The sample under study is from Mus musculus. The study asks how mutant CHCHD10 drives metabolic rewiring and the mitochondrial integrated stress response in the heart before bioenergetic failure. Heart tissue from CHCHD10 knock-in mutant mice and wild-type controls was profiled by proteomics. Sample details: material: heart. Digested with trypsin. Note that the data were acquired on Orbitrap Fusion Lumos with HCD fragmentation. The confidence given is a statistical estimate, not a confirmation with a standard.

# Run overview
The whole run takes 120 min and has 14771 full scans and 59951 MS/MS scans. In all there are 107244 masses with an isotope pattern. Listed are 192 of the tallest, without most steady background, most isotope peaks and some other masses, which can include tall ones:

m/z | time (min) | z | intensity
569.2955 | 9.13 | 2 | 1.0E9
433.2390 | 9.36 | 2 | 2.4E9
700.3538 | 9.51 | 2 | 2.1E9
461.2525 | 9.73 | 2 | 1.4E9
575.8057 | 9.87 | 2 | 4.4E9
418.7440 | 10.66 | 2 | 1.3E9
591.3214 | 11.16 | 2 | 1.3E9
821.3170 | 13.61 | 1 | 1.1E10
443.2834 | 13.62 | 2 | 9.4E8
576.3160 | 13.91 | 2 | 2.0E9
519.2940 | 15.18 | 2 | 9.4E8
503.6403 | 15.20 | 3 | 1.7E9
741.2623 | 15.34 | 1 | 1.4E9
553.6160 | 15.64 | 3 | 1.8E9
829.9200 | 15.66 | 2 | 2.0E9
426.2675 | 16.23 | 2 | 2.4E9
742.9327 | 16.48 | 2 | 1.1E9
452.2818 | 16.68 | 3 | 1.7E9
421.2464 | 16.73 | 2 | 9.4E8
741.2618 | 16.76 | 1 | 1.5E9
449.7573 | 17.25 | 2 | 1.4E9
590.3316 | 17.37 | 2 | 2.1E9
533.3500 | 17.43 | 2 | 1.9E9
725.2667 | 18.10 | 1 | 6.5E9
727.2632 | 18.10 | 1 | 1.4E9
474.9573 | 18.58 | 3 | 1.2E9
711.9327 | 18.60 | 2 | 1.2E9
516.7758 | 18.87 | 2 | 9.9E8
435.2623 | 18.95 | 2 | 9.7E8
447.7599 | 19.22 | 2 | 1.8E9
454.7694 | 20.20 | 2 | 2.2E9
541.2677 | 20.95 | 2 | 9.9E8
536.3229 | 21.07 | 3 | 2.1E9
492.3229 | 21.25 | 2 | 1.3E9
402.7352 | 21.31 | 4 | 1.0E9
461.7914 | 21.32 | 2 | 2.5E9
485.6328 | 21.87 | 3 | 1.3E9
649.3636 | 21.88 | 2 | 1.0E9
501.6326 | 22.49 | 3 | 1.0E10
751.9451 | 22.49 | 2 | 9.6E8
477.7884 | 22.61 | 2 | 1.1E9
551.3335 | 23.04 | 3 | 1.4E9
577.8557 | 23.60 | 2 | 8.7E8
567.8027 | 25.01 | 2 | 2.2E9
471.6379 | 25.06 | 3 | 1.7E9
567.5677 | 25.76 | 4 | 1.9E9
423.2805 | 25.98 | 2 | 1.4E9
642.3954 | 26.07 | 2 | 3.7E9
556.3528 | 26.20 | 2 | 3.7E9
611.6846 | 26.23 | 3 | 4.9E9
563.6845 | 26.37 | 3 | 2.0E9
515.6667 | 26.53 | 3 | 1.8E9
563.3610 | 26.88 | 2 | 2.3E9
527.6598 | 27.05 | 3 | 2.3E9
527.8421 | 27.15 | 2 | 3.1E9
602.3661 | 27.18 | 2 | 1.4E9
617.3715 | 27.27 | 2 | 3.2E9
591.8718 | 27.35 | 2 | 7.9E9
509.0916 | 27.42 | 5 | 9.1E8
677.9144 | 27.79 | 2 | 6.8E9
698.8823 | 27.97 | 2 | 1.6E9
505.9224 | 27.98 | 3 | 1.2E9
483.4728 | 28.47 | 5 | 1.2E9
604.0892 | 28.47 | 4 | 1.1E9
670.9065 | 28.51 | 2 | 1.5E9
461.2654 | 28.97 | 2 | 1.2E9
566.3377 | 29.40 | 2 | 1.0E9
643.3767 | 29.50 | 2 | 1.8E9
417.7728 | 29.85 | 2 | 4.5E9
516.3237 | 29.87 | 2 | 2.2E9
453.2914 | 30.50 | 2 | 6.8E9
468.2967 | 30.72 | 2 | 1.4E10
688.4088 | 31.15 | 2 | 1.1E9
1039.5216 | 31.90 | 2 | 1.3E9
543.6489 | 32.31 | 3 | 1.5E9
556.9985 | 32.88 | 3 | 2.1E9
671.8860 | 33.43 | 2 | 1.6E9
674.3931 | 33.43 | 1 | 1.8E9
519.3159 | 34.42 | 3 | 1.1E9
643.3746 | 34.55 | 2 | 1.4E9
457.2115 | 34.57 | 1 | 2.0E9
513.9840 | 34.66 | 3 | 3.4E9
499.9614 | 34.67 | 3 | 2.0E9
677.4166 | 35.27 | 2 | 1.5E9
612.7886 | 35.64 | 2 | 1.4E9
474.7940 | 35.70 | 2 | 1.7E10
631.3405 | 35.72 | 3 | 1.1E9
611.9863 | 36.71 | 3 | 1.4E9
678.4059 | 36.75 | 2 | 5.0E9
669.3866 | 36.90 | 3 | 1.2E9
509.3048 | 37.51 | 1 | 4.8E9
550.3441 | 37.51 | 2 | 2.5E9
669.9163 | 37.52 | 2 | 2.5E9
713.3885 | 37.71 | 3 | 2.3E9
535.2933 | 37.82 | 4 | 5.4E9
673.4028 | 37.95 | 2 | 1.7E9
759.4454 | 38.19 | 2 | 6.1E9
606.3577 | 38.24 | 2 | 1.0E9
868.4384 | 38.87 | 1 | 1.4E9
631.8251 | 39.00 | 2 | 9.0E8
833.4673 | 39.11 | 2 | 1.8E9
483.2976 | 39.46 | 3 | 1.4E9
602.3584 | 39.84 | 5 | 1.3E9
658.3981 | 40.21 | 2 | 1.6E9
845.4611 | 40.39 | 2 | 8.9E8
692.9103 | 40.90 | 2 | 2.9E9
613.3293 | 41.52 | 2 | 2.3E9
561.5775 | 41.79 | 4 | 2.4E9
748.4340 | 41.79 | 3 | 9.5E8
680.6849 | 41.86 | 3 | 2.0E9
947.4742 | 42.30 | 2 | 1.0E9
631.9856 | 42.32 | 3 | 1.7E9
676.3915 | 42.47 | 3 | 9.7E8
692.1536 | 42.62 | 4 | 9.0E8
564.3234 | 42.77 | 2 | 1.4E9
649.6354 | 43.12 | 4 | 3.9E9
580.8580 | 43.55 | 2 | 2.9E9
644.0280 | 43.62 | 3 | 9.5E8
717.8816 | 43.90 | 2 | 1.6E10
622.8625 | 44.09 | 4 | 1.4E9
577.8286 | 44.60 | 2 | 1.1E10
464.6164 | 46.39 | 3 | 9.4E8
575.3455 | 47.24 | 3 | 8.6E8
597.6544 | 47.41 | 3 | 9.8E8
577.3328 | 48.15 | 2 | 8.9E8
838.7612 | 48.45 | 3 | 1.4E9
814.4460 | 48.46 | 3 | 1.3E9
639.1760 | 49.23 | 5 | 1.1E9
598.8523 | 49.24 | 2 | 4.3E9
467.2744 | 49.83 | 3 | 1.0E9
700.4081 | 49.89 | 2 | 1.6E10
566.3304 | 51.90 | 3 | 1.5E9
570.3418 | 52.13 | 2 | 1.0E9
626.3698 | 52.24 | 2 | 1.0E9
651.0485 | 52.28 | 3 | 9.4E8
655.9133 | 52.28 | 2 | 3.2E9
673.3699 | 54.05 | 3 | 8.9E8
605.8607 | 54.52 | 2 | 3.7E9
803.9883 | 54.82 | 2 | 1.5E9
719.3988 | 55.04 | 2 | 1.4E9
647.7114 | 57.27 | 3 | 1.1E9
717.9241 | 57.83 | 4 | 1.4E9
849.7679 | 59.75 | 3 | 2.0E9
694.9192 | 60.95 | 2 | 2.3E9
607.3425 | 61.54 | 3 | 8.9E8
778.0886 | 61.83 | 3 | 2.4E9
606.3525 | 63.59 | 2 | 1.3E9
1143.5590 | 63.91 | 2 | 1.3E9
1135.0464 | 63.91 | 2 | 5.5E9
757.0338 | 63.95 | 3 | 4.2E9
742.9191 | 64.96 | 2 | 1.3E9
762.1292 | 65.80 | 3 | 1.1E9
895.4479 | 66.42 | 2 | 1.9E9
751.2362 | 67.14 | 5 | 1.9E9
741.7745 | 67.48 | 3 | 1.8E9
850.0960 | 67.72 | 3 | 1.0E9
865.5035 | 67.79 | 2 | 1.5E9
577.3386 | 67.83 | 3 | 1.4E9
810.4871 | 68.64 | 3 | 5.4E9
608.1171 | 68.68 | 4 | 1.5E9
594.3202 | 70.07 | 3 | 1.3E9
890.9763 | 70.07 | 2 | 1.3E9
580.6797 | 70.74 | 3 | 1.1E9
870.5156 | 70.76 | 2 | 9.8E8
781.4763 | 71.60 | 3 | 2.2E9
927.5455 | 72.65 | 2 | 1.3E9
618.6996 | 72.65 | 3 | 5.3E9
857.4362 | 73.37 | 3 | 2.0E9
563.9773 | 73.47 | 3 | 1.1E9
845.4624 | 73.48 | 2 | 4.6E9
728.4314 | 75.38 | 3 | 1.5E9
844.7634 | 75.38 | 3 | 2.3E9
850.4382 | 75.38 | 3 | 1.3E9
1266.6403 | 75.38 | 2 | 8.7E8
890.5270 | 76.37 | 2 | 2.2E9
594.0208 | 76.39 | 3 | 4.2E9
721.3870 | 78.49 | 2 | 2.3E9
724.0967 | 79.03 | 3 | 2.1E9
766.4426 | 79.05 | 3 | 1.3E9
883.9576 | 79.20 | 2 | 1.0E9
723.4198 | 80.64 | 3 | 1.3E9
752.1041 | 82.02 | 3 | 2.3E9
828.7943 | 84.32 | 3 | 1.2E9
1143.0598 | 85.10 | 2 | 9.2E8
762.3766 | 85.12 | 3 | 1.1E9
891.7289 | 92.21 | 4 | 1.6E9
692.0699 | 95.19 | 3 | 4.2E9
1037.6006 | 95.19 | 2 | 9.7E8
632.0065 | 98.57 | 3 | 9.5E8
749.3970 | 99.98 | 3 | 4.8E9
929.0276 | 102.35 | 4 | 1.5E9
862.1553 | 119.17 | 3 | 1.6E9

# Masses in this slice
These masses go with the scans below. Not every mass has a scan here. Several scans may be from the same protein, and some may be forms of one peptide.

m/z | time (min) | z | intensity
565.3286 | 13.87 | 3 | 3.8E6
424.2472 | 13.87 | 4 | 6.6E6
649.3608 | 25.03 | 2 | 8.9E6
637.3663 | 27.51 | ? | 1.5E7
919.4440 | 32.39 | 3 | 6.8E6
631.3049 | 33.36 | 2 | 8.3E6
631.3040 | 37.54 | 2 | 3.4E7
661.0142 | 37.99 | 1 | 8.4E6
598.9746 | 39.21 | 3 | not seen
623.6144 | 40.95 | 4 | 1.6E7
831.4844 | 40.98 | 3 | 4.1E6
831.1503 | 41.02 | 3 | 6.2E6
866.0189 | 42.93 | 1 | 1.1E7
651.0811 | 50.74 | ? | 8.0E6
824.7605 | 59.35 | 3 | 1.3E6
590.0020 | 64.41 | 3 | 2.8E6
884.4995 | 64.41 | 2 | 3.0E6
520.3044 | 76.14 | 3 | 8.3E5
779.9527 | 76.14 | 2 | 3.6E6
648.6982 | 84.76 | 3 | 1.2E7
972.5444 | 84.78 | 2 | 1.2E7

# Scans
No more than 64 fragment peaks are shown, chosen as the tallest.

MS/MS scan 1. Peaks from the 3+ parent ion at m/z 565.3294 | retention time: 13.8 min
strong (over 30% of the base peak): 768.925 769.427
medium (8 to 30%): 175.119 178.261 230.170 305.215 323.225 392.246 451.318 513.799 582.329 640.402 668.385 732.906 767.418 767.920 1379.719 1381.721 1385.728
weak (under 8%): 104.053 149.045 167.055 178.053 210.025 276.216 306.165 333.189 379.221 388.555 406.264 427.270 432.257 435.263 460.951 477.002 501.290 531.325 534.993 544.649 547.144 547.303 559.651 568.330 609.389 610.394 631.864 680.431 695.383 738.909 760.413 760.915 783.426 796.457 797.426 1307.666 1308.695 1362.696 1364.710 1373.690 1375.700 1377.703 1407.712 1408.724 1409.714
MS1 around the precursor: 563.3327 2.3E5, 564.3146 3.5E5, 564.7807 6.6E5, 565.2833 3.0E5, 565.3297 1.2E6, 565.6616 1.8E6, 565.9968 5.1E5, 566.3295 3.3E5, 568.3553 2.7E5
Match: [TMTpro]-C[Carbamidomethyl]K[TMTpro]EHVVGTR - very likely, 90%
Protein: Laminin subunit beta-2 (Lamb2, Q61292)
Identified fragments: 175.119 (y(1)); 305.215 (whole tag); 333.189 (y(3)); 432.257 (y(4)); 513.799 (b(3)++); 531.325 (y(5)); 559.651 (precursor-NH3+++); 582.329 (b(4)++); 631.864 (b(5)++); 668.385 (y(6)); 797.426 (y(7))

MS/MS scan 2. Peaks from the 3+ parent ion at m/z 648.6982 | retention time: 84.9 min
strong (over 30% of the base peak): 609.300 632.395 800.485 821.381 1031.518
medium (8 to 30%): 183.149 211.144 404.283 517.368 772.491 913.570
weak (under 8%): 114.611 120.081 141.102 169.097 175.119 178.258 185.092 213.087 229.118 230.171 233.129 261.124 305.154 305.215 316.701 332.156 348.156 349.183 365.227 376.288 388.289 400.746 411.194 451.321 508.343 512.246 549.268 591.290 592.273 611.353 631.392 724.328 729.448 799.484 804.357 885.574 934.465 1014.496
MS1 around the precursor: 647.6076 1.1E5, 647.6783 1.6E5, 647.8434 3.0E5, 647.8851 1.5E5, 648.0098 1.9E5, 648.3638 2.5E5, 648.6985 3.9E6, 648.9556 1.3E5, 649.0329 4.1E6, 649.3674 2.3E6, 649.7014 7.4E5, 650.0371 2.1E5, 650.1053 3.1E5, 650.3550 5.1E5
Match: [TMTpro]-VLDPAIPIPDPYSSR - near certain, 99%
Protein: Laminin subunit beta-2 (Lamb2, Q61292)
Identified fragments: 141.102 (int. PA-CO); 169.097 (int. PA); 175.119 (y(1)); 183.149 (int. IP-CO); 185.092 (int. DP-CO); 211.144 (int. IP); 213.087 (int. DP); 229.118 (int. LD); 233.129 (int. PY-CO); 261.124 (int. PY); 305.154 (y(5)++); 305.215 (whole tag); 332.156 (y(3)-NH3); 348.156 (int. PYS); 349.183 (y(3)); 376.288 (a(1)); 404.283 (b(1)); 411.194 (y(7)++); 512.246 (y(4)); 517.368 (b(2)); 591.290 (y(5)-H2O); 592.273 (y(5)-NH3); 609.300 (y(5)); 632.395 (b(3)); 724.328 (y(6)); 729.448 (b(4)); 772.491 (a(5)); 800.485 (b(5)); 804.357 (y(7)-NH3); 821.381 (y(7)); 885.574 (a(6)); 913.570 (b(6)); 934.465 (y(8)); 1014.496 (y(9)-NH3); 1031.518 (y(9))

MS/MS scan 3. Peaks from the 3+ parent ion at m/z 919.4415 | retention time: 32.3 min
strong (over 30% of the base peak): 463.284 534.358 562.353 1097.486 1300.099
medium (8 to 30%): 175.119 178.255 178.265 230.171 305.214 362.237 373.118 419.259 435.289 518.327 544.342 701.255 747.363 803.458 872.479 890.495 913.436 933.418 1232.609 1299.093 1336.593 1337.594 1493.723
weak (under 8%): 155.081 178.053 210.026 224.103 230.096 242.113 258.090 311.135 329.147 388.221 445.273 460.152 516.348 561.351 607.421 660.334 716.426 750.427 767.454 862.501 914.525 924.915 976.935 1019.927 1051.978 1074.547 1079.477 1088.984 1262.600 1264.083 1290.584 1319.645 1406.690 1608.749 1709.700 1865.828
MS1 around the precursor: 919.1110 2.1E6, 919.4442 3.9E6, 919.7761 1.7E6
Match: [TMTpro]-GTVPGSSPC[Carbamidomethyl]DSSSGTC[Carbamidomethyl]FC[Carbamidomethyl]K[TMTpro]R with an M+1 precursor - near certain, 99%
Protein: Laminin subunit beta-2 (Lamb2, Q61292)
Identified fragments: 155.081 (int. PG); 175.119 (y(1)); 224.103 (int. PGS-H2O); 230.096 (int. PC[Carbamidomethyl]-CO); 242.113 (int. PGS); 258.090 (int. PC[Carbamidomethyl]); 305.214 (whole tag); 329.147 (int. PGSS); 362.237 (b(1)); 373.118 (int. PC[Carbamidomethyl]D); 435.289 (a(2)); 445.273 (b(2)-H2O); 460.152 (int. SPC[Carbamidomethyl]D); 463.284 (b(2)); 534.358 (a(3)); 544.342 (b(3)-H2O); 562.353 (b(3)); 607.421 (y(2)); 660.334 (y(8)++); 716.426 (b(5)); 747.363 (y(10)++); 750.427 (y(3)-NH3); 767.454 (y(3)); 803.458 (b(6)); 862.501 (a(7)); 872.479 (b(7)-H2O); 890.495 (b(7)); 913.436 (precursor-NH3+++); 914.525 (y(4)); 924.915 (y(13)-NH3++); 933.418 (y(13)++); 976.935 (y(14)++); 1074.547 (y(5)); 1088.984 (y(17)-NH3++); 1097.486 (y(17)++); 1232.609 (y(7)); 1262.600 (b(10)); 1319.645 (y(8)); 1406.690 (y(9)); 1493.723 (y(10)); 1608.749 (y(11)); 1865.828 (y(13))

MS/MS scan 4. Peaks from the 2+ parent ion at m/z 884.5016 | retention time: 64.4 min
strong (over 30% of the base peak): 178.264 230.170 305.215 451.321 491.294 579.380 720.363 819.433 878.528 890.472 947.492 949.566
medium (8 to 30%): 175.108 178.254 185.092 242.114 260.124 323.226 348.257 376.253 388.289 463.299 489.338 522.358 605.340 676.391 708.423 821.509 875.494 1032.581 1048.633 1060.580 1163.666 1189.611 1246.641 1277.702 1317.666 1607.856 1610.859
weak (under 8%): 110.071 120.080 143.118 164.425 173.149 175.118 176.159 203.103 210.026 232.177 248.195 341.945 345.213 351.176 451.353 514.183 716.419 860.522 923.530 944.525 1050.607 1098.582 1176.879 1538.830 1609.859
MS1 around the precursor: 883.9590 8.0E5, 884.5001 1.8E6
Match: [TMTpro]-WNDVAGLEGAK[TMTpro] - near certain, 99%
Protein: Vacuolar protein sorting-associated protein 4A (Vps4a, Q8VEJ9)
Identified fragments: 305.215 (whole tag); 451.321 (y(1)); 463.299 (a(1)); 491.294 (b(1)); 522.358 (y(2)); 579.380 (y(3)); 605.340 (b(2)); 708.423 (y(4)); 720.363 (b(3)); 819.433 (b(4)); 821.509 (y(5)); 860.522 (y(6)-H2O); 875.494 (precursor-H2O++); 878.528 (y(6)); 890.472 (b(5)); 947.492 (b(6)); 949.566 (y(7)); 1032.581 (a(7)); 1048.633 (y(8)); 1060.580 (b(7)); 1163.666 (y(9)); 1189.611 (b(8)); 1246.641 (b(9)); 1277.702 (y(10))

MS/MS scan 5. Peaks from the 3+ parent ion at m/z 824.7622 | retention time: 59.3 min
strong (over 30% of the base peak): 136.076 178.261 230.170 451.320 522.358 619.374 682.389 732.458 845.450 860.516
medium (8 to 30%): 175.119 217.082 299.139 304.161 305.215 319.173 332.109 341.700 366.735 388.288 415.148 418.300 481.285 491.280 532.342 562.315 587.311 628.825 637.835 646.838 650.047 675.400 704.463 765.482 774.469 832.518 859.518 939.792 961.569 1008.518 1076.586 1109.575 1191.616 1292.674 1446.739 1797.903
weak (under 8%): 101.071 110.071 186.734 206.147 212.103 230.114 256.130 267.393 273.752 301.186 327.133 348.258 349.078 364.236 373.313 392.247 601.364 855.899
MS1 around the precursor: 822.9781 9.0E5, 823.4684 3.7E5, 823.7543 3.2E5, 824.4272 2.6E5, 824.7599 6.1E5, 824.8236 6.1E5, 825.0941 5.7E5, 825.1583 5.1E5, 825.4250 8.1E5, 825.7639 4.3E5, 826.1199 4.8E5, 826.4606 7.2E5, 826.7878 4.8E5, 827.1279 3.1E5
Match: [TMTpro]-LNSLQTDDTATYYC[Carbamidomethyl]AK[TMTpro] - near certain, 99%
Protein: IgM heavy chain VDJ region (X5J4Q7)
Identified fragments: 101.071 (immonium Q); 136.076 (immonium Y); 212.103 (int. QT-H2O); 217.082 (int. TD); 230.114 (int. QT); 299.139 (int. YY-CO); 305.215 (whole tag); 327.133 (int. YY); 332.109 (int. TDD); 341.700 (y(3)++); 418.300 (b(1)); 451.320 (y(1)); 522.358 (y(2)); 532.342 (b(2)); 601.364 (b(3)-H2O); 619.374 (b(3)); 682.389 (y(3)); 704.463 (a(4)); 732.458 (b(4)); 832.518 (a(5)); 845.450 (y(4)); 860.516 (b(5)); 961.569 (b(6)); 1008.518 (y(5)); 1076.586 (b(7)); 1109.575 (y(6)); 1191.616 (b(8)); 1292.674 (b(9)); 1446.739 (b(11)-H2O)

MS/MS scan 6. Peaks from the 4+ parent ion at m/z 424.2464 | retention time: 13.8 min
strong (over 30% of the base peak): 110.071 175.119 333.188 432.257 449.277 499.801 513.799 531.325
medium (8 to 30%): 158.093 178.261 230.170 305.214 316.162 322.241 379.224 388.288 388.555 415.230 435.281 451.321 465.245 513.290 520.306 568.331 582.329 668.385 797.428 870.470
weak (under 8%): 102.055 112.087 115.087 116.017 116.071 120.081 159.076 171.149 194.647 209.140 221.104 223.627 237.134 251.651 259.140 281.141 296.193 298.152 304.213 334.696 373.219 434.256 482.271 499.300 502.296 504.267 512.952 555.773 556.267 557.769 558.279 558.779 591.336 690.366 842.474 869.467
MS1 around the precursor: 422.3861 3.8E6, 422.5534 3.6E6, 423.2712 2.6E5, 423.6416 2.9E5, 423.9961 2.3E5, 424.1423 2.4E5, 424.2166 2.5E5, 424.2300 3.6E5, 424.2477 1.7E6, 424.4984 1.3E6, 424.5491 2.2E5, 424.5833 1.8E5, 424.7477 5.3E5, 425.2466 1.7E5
The same neutral mass as scan 1, in a different charge state and at about the same time. Shared peaks include that scan's b(3)++, b(4)++, y(1), y(3), y(4), y(5), y(6) and y(7).
Match: [TMTpro]-C[Carbamidomethyl]K[TMTpro]EHVVGTR - near certain, 99%
Protein: Laminin subunit beta-2 (Lamb2, Q61292)
Identified fragments: 102.055 (immonium E); 110.071 (immonium H); 112.087 (immonium R-NH3); 158.093 (y(1)-NH3); 159.076 (int. GT); 175.119 (y(1)); 209.140 (int. HV-CO); 237.134 (int. HV); 259.140 (y(2)-NH3); 305.214 (whole tag); 316.162 (y(3)-NH3); 333.188 (y(3)); 334.696 (y(6)++); 388.555 (b(4)+++); 415.230 (y(4)-NH3); 432.257 (y(4)); 449.277 (b(2)++); 465.245 (b(1)); 513.799 (b(3)++); 531.325 (y(5)); 582.329 (b(4)++); 668.385 (y(6)); 797.428 (y(7))

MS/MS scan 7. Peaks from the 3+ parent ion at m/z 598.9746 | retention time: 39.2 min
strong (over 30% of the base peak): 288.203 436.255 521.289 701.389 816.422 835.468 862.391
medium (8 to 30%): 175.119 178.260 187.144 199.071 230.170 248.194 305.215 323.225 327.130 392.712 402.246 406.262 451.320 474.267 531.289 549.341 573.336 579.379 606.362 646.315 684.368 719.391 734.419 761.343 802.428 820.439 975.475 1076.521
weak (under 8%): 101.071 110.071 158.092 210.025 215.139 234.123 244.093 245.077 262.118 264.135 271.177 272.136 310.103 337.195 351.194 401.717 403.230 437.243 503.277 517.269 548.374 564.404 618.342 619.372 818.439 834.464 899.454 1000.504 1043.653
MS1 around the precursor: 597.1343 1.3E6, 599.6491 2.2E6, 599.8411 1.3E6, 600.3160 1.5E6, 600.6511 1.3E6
Match: [TMTpro]-TDPTTLTDDEINR - near certain, 99%
Protein: C-1-tetrahydrofolate synthase, cytoplasmic (Mthfd1, Q922D8)
Identified fragments: 158.092 (y(1)-NH3); 175.119 (y(1)); 272.136 (y(2)-NH3); 305.215 (whole tag); 402.246 (y(3)); 406.262 (b(1)); 503.277 (b(2)-H2O); 521.289 (b(2)); 531.289 (y(4)); 618.342 (b(3)); 646.315 (y(5)); 719.391 (b(4)); 761.343 (y(6)); 802.428 (b(5)-H2O); 820.439 (b(5)); 862.391 (y(7)); 975.475 (y(8)); 1076.521 (y(9))

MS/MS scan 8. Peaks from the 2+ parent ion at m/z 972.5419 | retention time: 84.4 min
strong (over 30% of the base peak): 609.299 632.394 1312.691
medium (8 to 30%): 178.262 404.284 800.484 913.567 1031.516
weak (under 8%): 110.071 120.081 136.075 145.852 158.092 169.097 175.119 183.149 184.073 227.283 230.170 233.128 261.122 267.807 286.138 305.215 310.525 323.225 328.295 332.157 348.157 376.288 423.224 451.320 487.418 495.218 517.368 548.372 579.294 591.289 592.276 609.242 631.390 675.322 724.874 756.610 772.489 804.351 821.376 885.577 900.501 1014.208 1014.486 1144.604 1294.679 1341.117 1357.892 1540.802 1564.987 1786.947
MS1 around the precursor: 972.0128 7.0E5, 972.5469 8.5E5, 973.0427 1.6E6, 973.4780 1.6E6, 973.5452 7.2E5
Same neutral mass as scan 2, in a different charge state. Recurring here: scan 2's b(2), b(3), b(5), b(6), y(1), y(5), y(7) and y(9).
Match: [TMTpro]-VLDPAIPIPDPYSSR - near certain, 99%
Protein: Laminin subunit beta-2 (Lamb2, Q61292)
Identified fragments: 136.075 (immonium Y); 158.092 (y(1)-NH3); 169.097 (int. PA); 175.119 (y(1)); 233.128 (int. PY-CO); 261.122 (int. PY); 305.215 (whole tag); 332.157 (y(3)-NH3); 348.157 (int. PYS); 376.288 (a(1)); 404.284 (b(1)); 423.224 (int. PIPD); 495.218 (y(4)-NH3); 517.368 (b(2)); 591.289 (y(5)-H2O); 592.276 (y(5)-NH3); 609.299 (y(5)); 632.394 (b(3)); 772.489 (a(5)); 800.484 (b(5)); 804.351 (y(7)-NH3); 821.376 (y(7)); 885.577 (a(6)); 913.567 (b(6)); 1014.486 (y(9)-NH3); 1031.516 (y(9)); 1144.604 (y(10)); 1294.679 (y(12)-H2O); 1312.691 (y(12)); 1540.802 (y(14))

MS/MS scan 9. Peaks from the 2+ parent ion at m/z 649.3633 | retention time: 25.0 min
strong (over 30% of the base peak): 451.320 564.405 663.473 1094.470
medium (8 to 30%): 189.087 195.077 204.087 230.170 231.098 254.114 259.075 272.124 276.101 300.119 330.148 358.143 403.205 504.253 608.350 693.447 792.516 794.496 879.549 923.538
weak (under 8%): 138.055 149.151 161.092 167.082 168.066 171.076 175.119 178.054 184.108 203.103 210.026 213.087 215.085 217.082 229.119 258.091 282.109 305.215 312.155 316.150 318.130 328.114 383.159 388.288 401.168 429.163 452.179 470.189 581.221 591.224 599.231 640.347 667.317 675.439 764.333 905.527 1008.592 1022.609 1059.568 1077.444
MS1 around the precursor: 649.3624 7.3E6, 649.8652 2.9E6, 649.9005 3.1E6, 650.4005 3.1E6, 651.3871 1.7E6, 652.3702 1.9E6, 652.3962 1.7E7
Match: TSTESEVLK[TMTpro] - near certain, 99%
Protein: C-1-tetrahydrofolate synthase, cytoplasmic (Mthfd1, Q922D8)
Identified fragments: 161.092 (a(2)); 171.076 (b(2)-H2O); 189.087 (b(2)); 203.103 (int. TE-CO); 213.087 (int. TE-H2O); 217.082 (int. ES); 229.119 (int. EV); 231.098 (int. TE); 272.124 (b(3)-H2O); 300.119 (int. STE-H2O); 305.215 (whole tag); 316.150 (int. SEV); 318.130 (int. STE); 401.168 (b(4)-H2O); 451.320 (y(1)); 564.405 (y(2)); 663.473 (y(3)); 792.516 (y(4)); 879.549 (y(5)); 1008.592 (y(6))

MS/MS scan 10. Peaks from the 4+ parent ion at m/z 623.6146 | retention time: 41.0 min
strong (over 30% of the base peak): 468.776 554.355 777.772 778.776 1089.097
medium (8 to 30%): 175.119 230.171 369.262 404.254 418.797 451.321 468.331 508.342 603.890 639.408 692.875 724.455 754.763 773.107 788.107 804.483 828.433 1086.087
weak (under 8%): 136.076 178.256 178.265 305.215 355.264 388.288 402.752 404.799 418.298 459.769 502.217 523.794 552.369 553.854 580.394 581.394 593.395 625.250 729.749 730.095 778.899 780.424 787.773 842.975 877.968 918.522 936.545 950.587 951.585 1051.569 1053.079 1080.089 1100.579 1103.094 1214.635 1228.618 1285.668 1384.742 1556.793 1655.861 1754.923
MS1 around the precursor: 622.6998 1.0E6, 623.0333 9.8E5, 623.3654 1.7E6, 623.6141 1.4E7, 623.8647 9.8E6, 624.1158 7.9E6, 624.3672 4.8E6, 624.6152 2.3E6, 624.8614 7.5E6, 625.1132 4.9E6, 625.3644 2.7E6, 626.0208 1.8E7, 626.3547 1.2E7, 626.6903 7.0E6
Match: [TMTpro]-K[TMTpro]VVGDVAYDEAK[TMTpro]ER - near certain, 99%
Protein: C-1-tetrahydrofolate synthase, cytoplasmic (Mthfd1, Q922D8)
Identified fragments: 136.076 (immonium Y); 175.119 (y(1)); 305.215 (whole tag); 369.262 (b(1)++); 404.254 (y(4)++); 418.797 (b(2)++); 459.769 (y(5)-H2O++); 468.331 (b(3)++); 468.776 (y(5)++); 554.355 (b(5)++); 603.890 (b(6)++); 639.408 (b(7)++); 692.875 (y(9)++); 730.095 (b(12)+++); 773.107 (b(13)+++); 778.899 (y(11)++); 828.433 (y(12)++); 842.975 (b(10)++); 877.968 (y(13)++); 936.545 (y(5)); 1051.569 (y(6)); 1214.635 (y(7)); 1285.668 (y(8)); 1384.742 (y(9)); 1556.793 (y(11)); 1655.861 (y(12)); 1754.923 (y(13))

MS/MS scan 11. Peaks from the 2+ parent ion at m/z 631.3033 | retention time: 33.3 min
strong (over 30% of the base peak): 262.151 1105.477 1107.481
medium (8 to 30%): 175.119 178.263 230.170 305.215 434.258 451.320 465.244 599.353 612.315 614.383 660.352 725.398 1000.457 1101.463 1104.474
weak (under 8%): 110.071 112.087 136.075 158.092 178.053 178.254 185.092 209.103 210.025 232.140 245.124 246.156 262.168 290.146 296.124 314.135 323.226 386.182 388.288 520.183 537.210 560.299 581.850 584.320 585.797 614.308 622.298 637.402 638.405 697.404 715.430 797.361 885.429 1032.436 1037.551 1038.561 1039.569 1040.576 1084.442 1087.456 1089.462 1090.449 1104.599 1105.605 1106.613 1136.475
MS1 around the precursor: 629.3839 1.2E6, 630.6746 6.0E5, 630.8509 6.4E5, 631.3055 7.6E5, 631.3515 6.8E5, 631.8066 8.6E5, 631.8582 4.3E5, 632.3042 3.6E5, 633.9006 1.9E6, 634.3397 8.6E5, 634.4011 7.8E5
Match: [TMTpro]-C[Carbamidomethyl]FIC[Carbamidomethyl]DSR - toss-up, 50%; else [TMTpro]-C[Carbamidomethyl]FLC[Carbamidomethyl]DSR - toss-up, 50%
Mass alone cannot separate the I and L versions.
Protein: Laminin subunit beta-2 (Lamb2, Q61292) (or a close relative)
Identified fragments (top candidate): 112.087 (immonium R-NH3); 158.092 (y(1)-NH3); 175.119 (y(1)); 245.124 (y(2)-NH3); 262.151 (y(2)); 305.215 (whole tag); 465.244 (b(1)); 520.183 (y(4)-NH3); 537.210 (y(4)); 584.320 (a(2)); 612.315 (b(2)); 622.298 (precursor-H2O++); 697.404 (a(3)); 725.398 (b(3)); 797.361 (y(6)); 885.429 (b(4)); 1000.457 (b(5))

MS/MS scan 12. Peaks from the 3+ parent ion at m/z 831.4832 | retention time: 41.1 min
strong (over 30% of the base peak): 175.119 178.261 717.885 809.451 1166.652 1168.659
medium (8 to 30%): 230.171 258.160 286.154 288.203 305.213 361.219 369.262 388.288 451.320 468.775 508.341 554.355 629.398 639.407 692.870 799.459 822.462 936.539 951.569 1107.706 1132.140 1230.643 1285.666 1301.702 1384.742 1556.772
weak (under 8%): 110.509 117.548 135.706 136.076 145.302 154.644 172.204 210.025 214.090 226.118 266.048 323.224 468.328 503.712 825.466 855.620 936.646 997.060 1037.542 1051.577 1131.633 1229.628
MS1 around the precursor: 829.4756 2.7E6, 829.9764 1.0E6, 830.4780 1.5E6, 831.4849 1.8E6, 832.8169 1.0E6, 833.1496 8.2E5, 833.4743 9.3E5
Match: [TMTpro]-K[TMTpro]VVGDVAYDEAK[TMTpro]ER with an M+1 precursor - near certain, 99%
Protein: C-1-tetrahydrofolate synthase, cytoplasmic (Mthfd1, Q922D8)
Identified fragments: 136.076 (immonium Y); 175.119 (y(1)); 286.154 (y(2)-H2O); 305.213 (whole tag); 369.262 (b(1)++); 468.328 (b(3)++); 468.775 (y(5)++); 554.355 (b(5)++); 639.407 (b(7)++); 692.870 (y(9)++); 825.466 (precursor-NH3+++); 936.539 (y(5)); 1051.577 (y(6)); 1107.706 (b(5)); 1285.666 (y(8)); 1384.742 (y(9)); 1556.772 (y(11))

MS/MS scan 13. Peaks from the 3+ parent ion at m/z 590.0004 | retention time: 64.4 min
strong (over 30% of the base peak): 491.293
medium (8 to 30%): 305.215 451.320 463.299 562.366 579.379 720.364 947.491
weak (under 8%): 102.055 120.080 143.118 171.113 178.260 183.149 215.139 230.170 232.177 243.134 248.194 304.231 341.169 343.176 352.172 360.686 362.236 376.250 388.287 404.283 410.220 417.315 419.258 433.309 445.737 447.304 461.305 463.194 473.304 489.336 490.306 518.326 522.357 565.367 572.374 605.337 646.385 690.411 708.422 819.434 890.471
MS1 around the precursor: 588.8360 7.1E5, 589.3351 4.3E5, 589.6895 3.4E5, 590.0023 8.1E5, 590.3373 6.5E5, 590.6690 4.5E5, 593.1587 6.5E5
Same neutral mass as scan 4, in a different charge state and at about the same time. Shared peaks include scan 4's b(3), b(4), b(5), b(6), y(1), y(2), y(3) and y(4).
Match: [TMTpro]-WNDVAGLEGAK[TMTpro] - near certain, 99%
Protein: Vacuolar protein sorting-associated protein 4A (Vps4a, Q8VEJ9)
Identified fragments: 102.055 (immonium E); 143.118 (int. VA-CO); 171.113 (int. VA); 215.139 (int. LE-CO); 243.134 (int. LE); 305.215 (whole tag); 433.309 (y(1)-H2O); 451.320 (y(1)); 463.299 (a(1)); 491.293 (b(1)); 522.357 (y(2)); 579.379 (y(3)); 605.337 (b(2)); 690.411 (y(4)-H2O); 708.422 (y(4)); 720.364 (b(3)); 819.434 (b(4)); 890.471 (b(5)); 947.491 (b(6))

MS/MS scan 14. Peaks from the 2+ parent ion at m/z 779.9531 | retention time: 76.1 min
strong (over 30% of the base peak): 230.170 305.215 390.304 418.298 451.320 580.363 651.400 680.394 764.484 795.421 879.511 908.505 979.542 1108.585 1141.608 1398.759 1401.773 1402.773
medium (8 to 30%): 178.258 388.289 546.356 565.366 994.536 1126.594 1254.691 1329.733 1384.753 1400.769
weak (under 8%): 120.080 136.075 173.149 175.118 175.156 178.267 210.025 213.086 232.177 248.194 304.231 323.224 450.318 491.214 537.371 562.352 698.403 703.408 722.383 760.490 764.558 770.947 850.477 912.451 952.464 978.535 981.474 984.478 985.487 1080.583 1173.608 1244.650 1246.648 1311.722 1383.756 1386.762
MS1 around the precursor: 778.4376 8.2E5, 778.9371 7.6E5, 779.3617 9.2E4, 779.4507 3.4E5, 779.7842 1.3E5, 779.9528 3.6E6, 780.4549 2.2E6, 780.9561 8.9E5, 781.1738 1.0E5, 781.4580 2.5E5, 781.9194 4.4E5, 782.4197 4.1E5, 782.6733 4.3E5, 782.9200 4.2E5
Match: [TMTpro]-LFDDLAEK[TMTpro] - near certain, 99%
Protein: Proteasome activator complex subunit 4 (Psme4, Q5SSW2)
Identified fragments: 120.080 (immonium F); 305.215 (whole tag); 390.304 (a(1)); 418.298 (b(1)); 451.320 (y(1)); 491.214 (int. FDDL); 537.371 (a(2)); 562.352 (y(2)-H2O); 565.366 (b(2)); 580.363 (y(2)); 651.400 (y(3)); 680.394 (b(3)); 764.484 (y(4)); 770.947 (precursor-H2O++); 795.421 (b(4)); 879.511 (y(5)); 908.505 (b(5)); 979.542 (b(6)); 994.536 (y(6)); 1080.583 (a(7)); 1108.585 (b(7)); 1141.608 (y(7))

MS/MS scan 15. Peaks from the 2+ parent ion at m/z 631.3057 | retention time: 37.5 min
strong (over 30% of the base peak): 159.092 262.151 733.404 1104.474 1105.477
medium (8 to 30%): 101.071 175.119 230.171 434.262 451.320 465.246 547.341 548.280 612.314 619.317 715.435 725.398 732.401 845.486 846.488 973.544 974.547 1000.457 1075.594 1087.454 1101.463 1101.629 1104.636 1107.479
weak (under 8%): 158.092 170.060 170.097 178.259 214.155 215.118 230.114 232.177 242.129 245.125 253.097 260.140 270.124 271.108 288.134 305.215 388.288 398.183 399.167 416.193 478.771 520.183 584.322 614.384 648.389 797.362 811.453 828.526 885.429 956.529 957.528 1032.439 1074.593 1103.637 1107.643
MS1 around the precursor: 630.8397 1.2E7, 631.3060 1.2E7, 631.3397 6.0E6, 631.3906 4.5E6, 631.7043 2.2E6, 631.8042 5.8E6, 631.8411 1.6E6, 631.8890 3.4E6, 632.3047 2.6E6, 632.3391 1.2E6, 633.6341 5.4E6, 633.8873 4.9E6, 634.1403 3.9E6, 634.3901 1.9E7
Match: [TMTpro]-C[Carbamidomethyl]FIC[Carbamidomethyl]DSR - toss-up, 50%; else [TMTpro]-C[Carbamidomethyl]FLC[Carbamidomethyl]DSR - toss-up, 50%
Mass alone cannot separate the I and L versions.
Protein: Laminin subunit beta-2 (Lamb2, Q61292) (or a close relative)
Identified fragments (top candidate): 158.092 (y(1)-NH3); 175.119 (y(1)); 245.125 (y(2)-NH3); 262.151 (y(2)); 305.215 (whole tag); 465.246 (b(1)); 520.183 (y(4)-NH3); 584.322 (a(2)); 612.314 (b(2)); 725.398 (b(3)); 797.362 (y(6)); 885.429 (b(4)); 1000.457 (b(5))

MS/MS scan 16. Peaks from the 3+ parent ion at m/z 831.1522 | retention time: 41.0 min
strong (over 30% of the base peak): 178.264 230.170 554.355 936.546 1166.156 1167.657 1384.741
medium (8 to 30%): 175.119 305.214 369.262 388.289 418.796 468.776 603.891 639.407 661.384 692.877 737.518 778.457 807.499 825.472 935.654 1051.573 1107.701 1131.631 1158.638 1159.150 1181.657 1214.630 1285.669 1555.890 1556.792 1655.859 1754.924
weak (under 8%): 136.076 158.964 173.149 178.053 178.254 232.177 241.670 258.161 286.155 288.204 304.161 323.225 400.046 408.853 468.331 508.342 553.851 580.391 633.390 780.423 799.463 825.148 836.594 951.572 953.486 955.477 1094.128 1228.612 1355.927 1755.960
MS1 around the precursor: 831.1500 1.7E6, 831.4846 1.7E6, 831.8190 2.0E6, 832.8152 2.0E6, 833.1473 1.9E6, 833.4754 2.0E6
The same neutral mass as scan 10, in a different charge state and at about the same time. Recurring here: scan 10's y(6), y(7), y(8), y(9), y(9)++, y(11), y(12) and y(13).
Match: [TMTpro]-K[TMTpro]VVGDVAYDEAK[TMTpro]ER - near certain, 99%
Protein: C-1-tetrahydrofolate synthase, cytoplasmic (Mthfd1, Q922D8)
Identified fragments: 136.076 (immonium Y); 175.119 (y(1)); 286.155 (y(2)-H2O); 304.161 (y(2)); 305.214 (whole tag); 369.262 (b(1)++); 418.796 (b(2)++); 468.331 (b(3)++); 468.776 (y(5)++); 554.355 (b(5)++); 603.891 (b(6)++); 633.390 (int. EAK[TMTpro]); 639.407 (b(7)++); 692.877 (y(9)++); 737.518 (b(1)); 778.457 (b(9)++); 807.499 (y(4)); 825.148 (precursor-H2O+++); 825.472 (precursor-NH3+++); 836.594 (b(2)); 935.654 (b(3)); 936.546 (y(5)); 1051.573 (y(6)); 1107.701 (b(5)); 1214.630 (y(7)); 1285.669 (y(8)); 1384.741 (y(9)); 1555.890 (b(9)); 1556.792 (y(11)); 1655.859 (y(12)); 1754.924 (y(13)); 1755.960 (b(11))

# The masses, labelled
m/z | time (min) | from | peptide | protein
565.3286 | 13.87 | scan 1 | [TMTpro]-C[Carbamidomethyl]K[TMTpro]EHVVGTR | Lamb2
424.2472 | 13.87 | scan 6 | [TMTpro]-C[Carbamidomethyl]K[TMTpro]EHVVGTR | Lamb2
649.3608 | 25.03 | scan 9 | TSTESEVLK[TMTpro] | Mthfd1
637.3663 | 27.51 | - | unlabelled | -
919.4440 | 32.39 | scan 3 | [TMTpro]-GTVPGSSPC[Carbamidomethyl]DSSSGTC[Carbamidomethyl]FC[Carbamidomethyl]K[TMTpro]R with an M+1 precursor | Lamb2
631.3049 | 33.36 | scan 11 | [TMTpro]-C[Carbamidomethyl]FIC[Carbamidomethyl]DSR (I or L uncertain) | Lamb2 (or a close relative)
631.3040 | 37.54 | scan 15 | [TMTpro]-C[Carbamidomethyl]FIC[Carbamidomethyl]DSR (I or L uncertain) | Lamb2 (or a close relative)
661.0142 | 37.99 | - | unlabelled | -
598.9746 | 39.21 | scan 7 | [TMTpro]-TDPTTLTDDEINR | Mthfd1
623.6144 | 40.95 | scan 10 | [TMTpro]-K[TMTpro]VVGDVAYDEAK[TMTpro]ER | Mthfd1
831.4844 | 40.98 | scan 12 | [TMTpro]-K[TMTpro]VVGDVAYDEAK[TMTpro]ER with an M+1 precursor | Mthfd1
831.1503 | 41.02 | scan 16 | [TMTpro]-K[TMTpro]VVGDVAYDEAK[TMTpro]ER | Mthfd1
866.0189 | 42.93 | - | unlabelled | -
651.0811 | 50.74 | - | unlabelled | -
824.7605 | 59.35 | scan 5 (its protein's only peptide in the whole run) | [TMTpro]-LNSLQTDDTATYYC[Carbamidomethyl]AK[TMTpro] | IgM heavy chain VDJ region (X5J4Q7) (rests on one peptide)
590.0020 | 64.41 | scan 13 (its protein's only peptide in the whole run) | [TMTpro]-WNDVAGLEGAK[TMTpro] | Vps4a (rests on one peptide)
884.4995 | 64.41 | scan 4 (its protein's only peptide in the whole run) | [TMTpro]-WNDVAGLEGAK[TMTpro] | Vps4a (rests on one peptide)
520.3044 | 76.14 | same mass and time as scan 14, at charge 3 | [TMTpro]-LFDDLAEK[TMTpro] | Psme4
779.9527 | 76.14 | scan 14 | [TMTpro]-LFDDLAEK[TMTpro] | Psme4
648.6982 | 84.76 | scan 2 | [TMTpro]-VLDPAIPIPDPYSSR | Lamb2
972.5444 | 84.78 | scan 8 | [TMTpro]-VLDPAIPIPDPYSSR | Lamb2

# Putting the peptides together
- Scans 1, 2, 3, 6, 8, 11 and 15: 4 peptides of Laminin subunit beta-2 (Lamb2, Q61292). These scans cover residues 91-97, 224-238, 443-451 and 479-498 of its 1799 residues. 1 of the peptides could also come from a close relative.
- Scans 7, 9, 10, 12 and 16: 3 peptides of C-1-tetrahydrofolate synthase, cytoplasmic (Mthfd1, Q922D8). These scans cover residues 75-83, 251-264 and 505-517 of its 935 residues.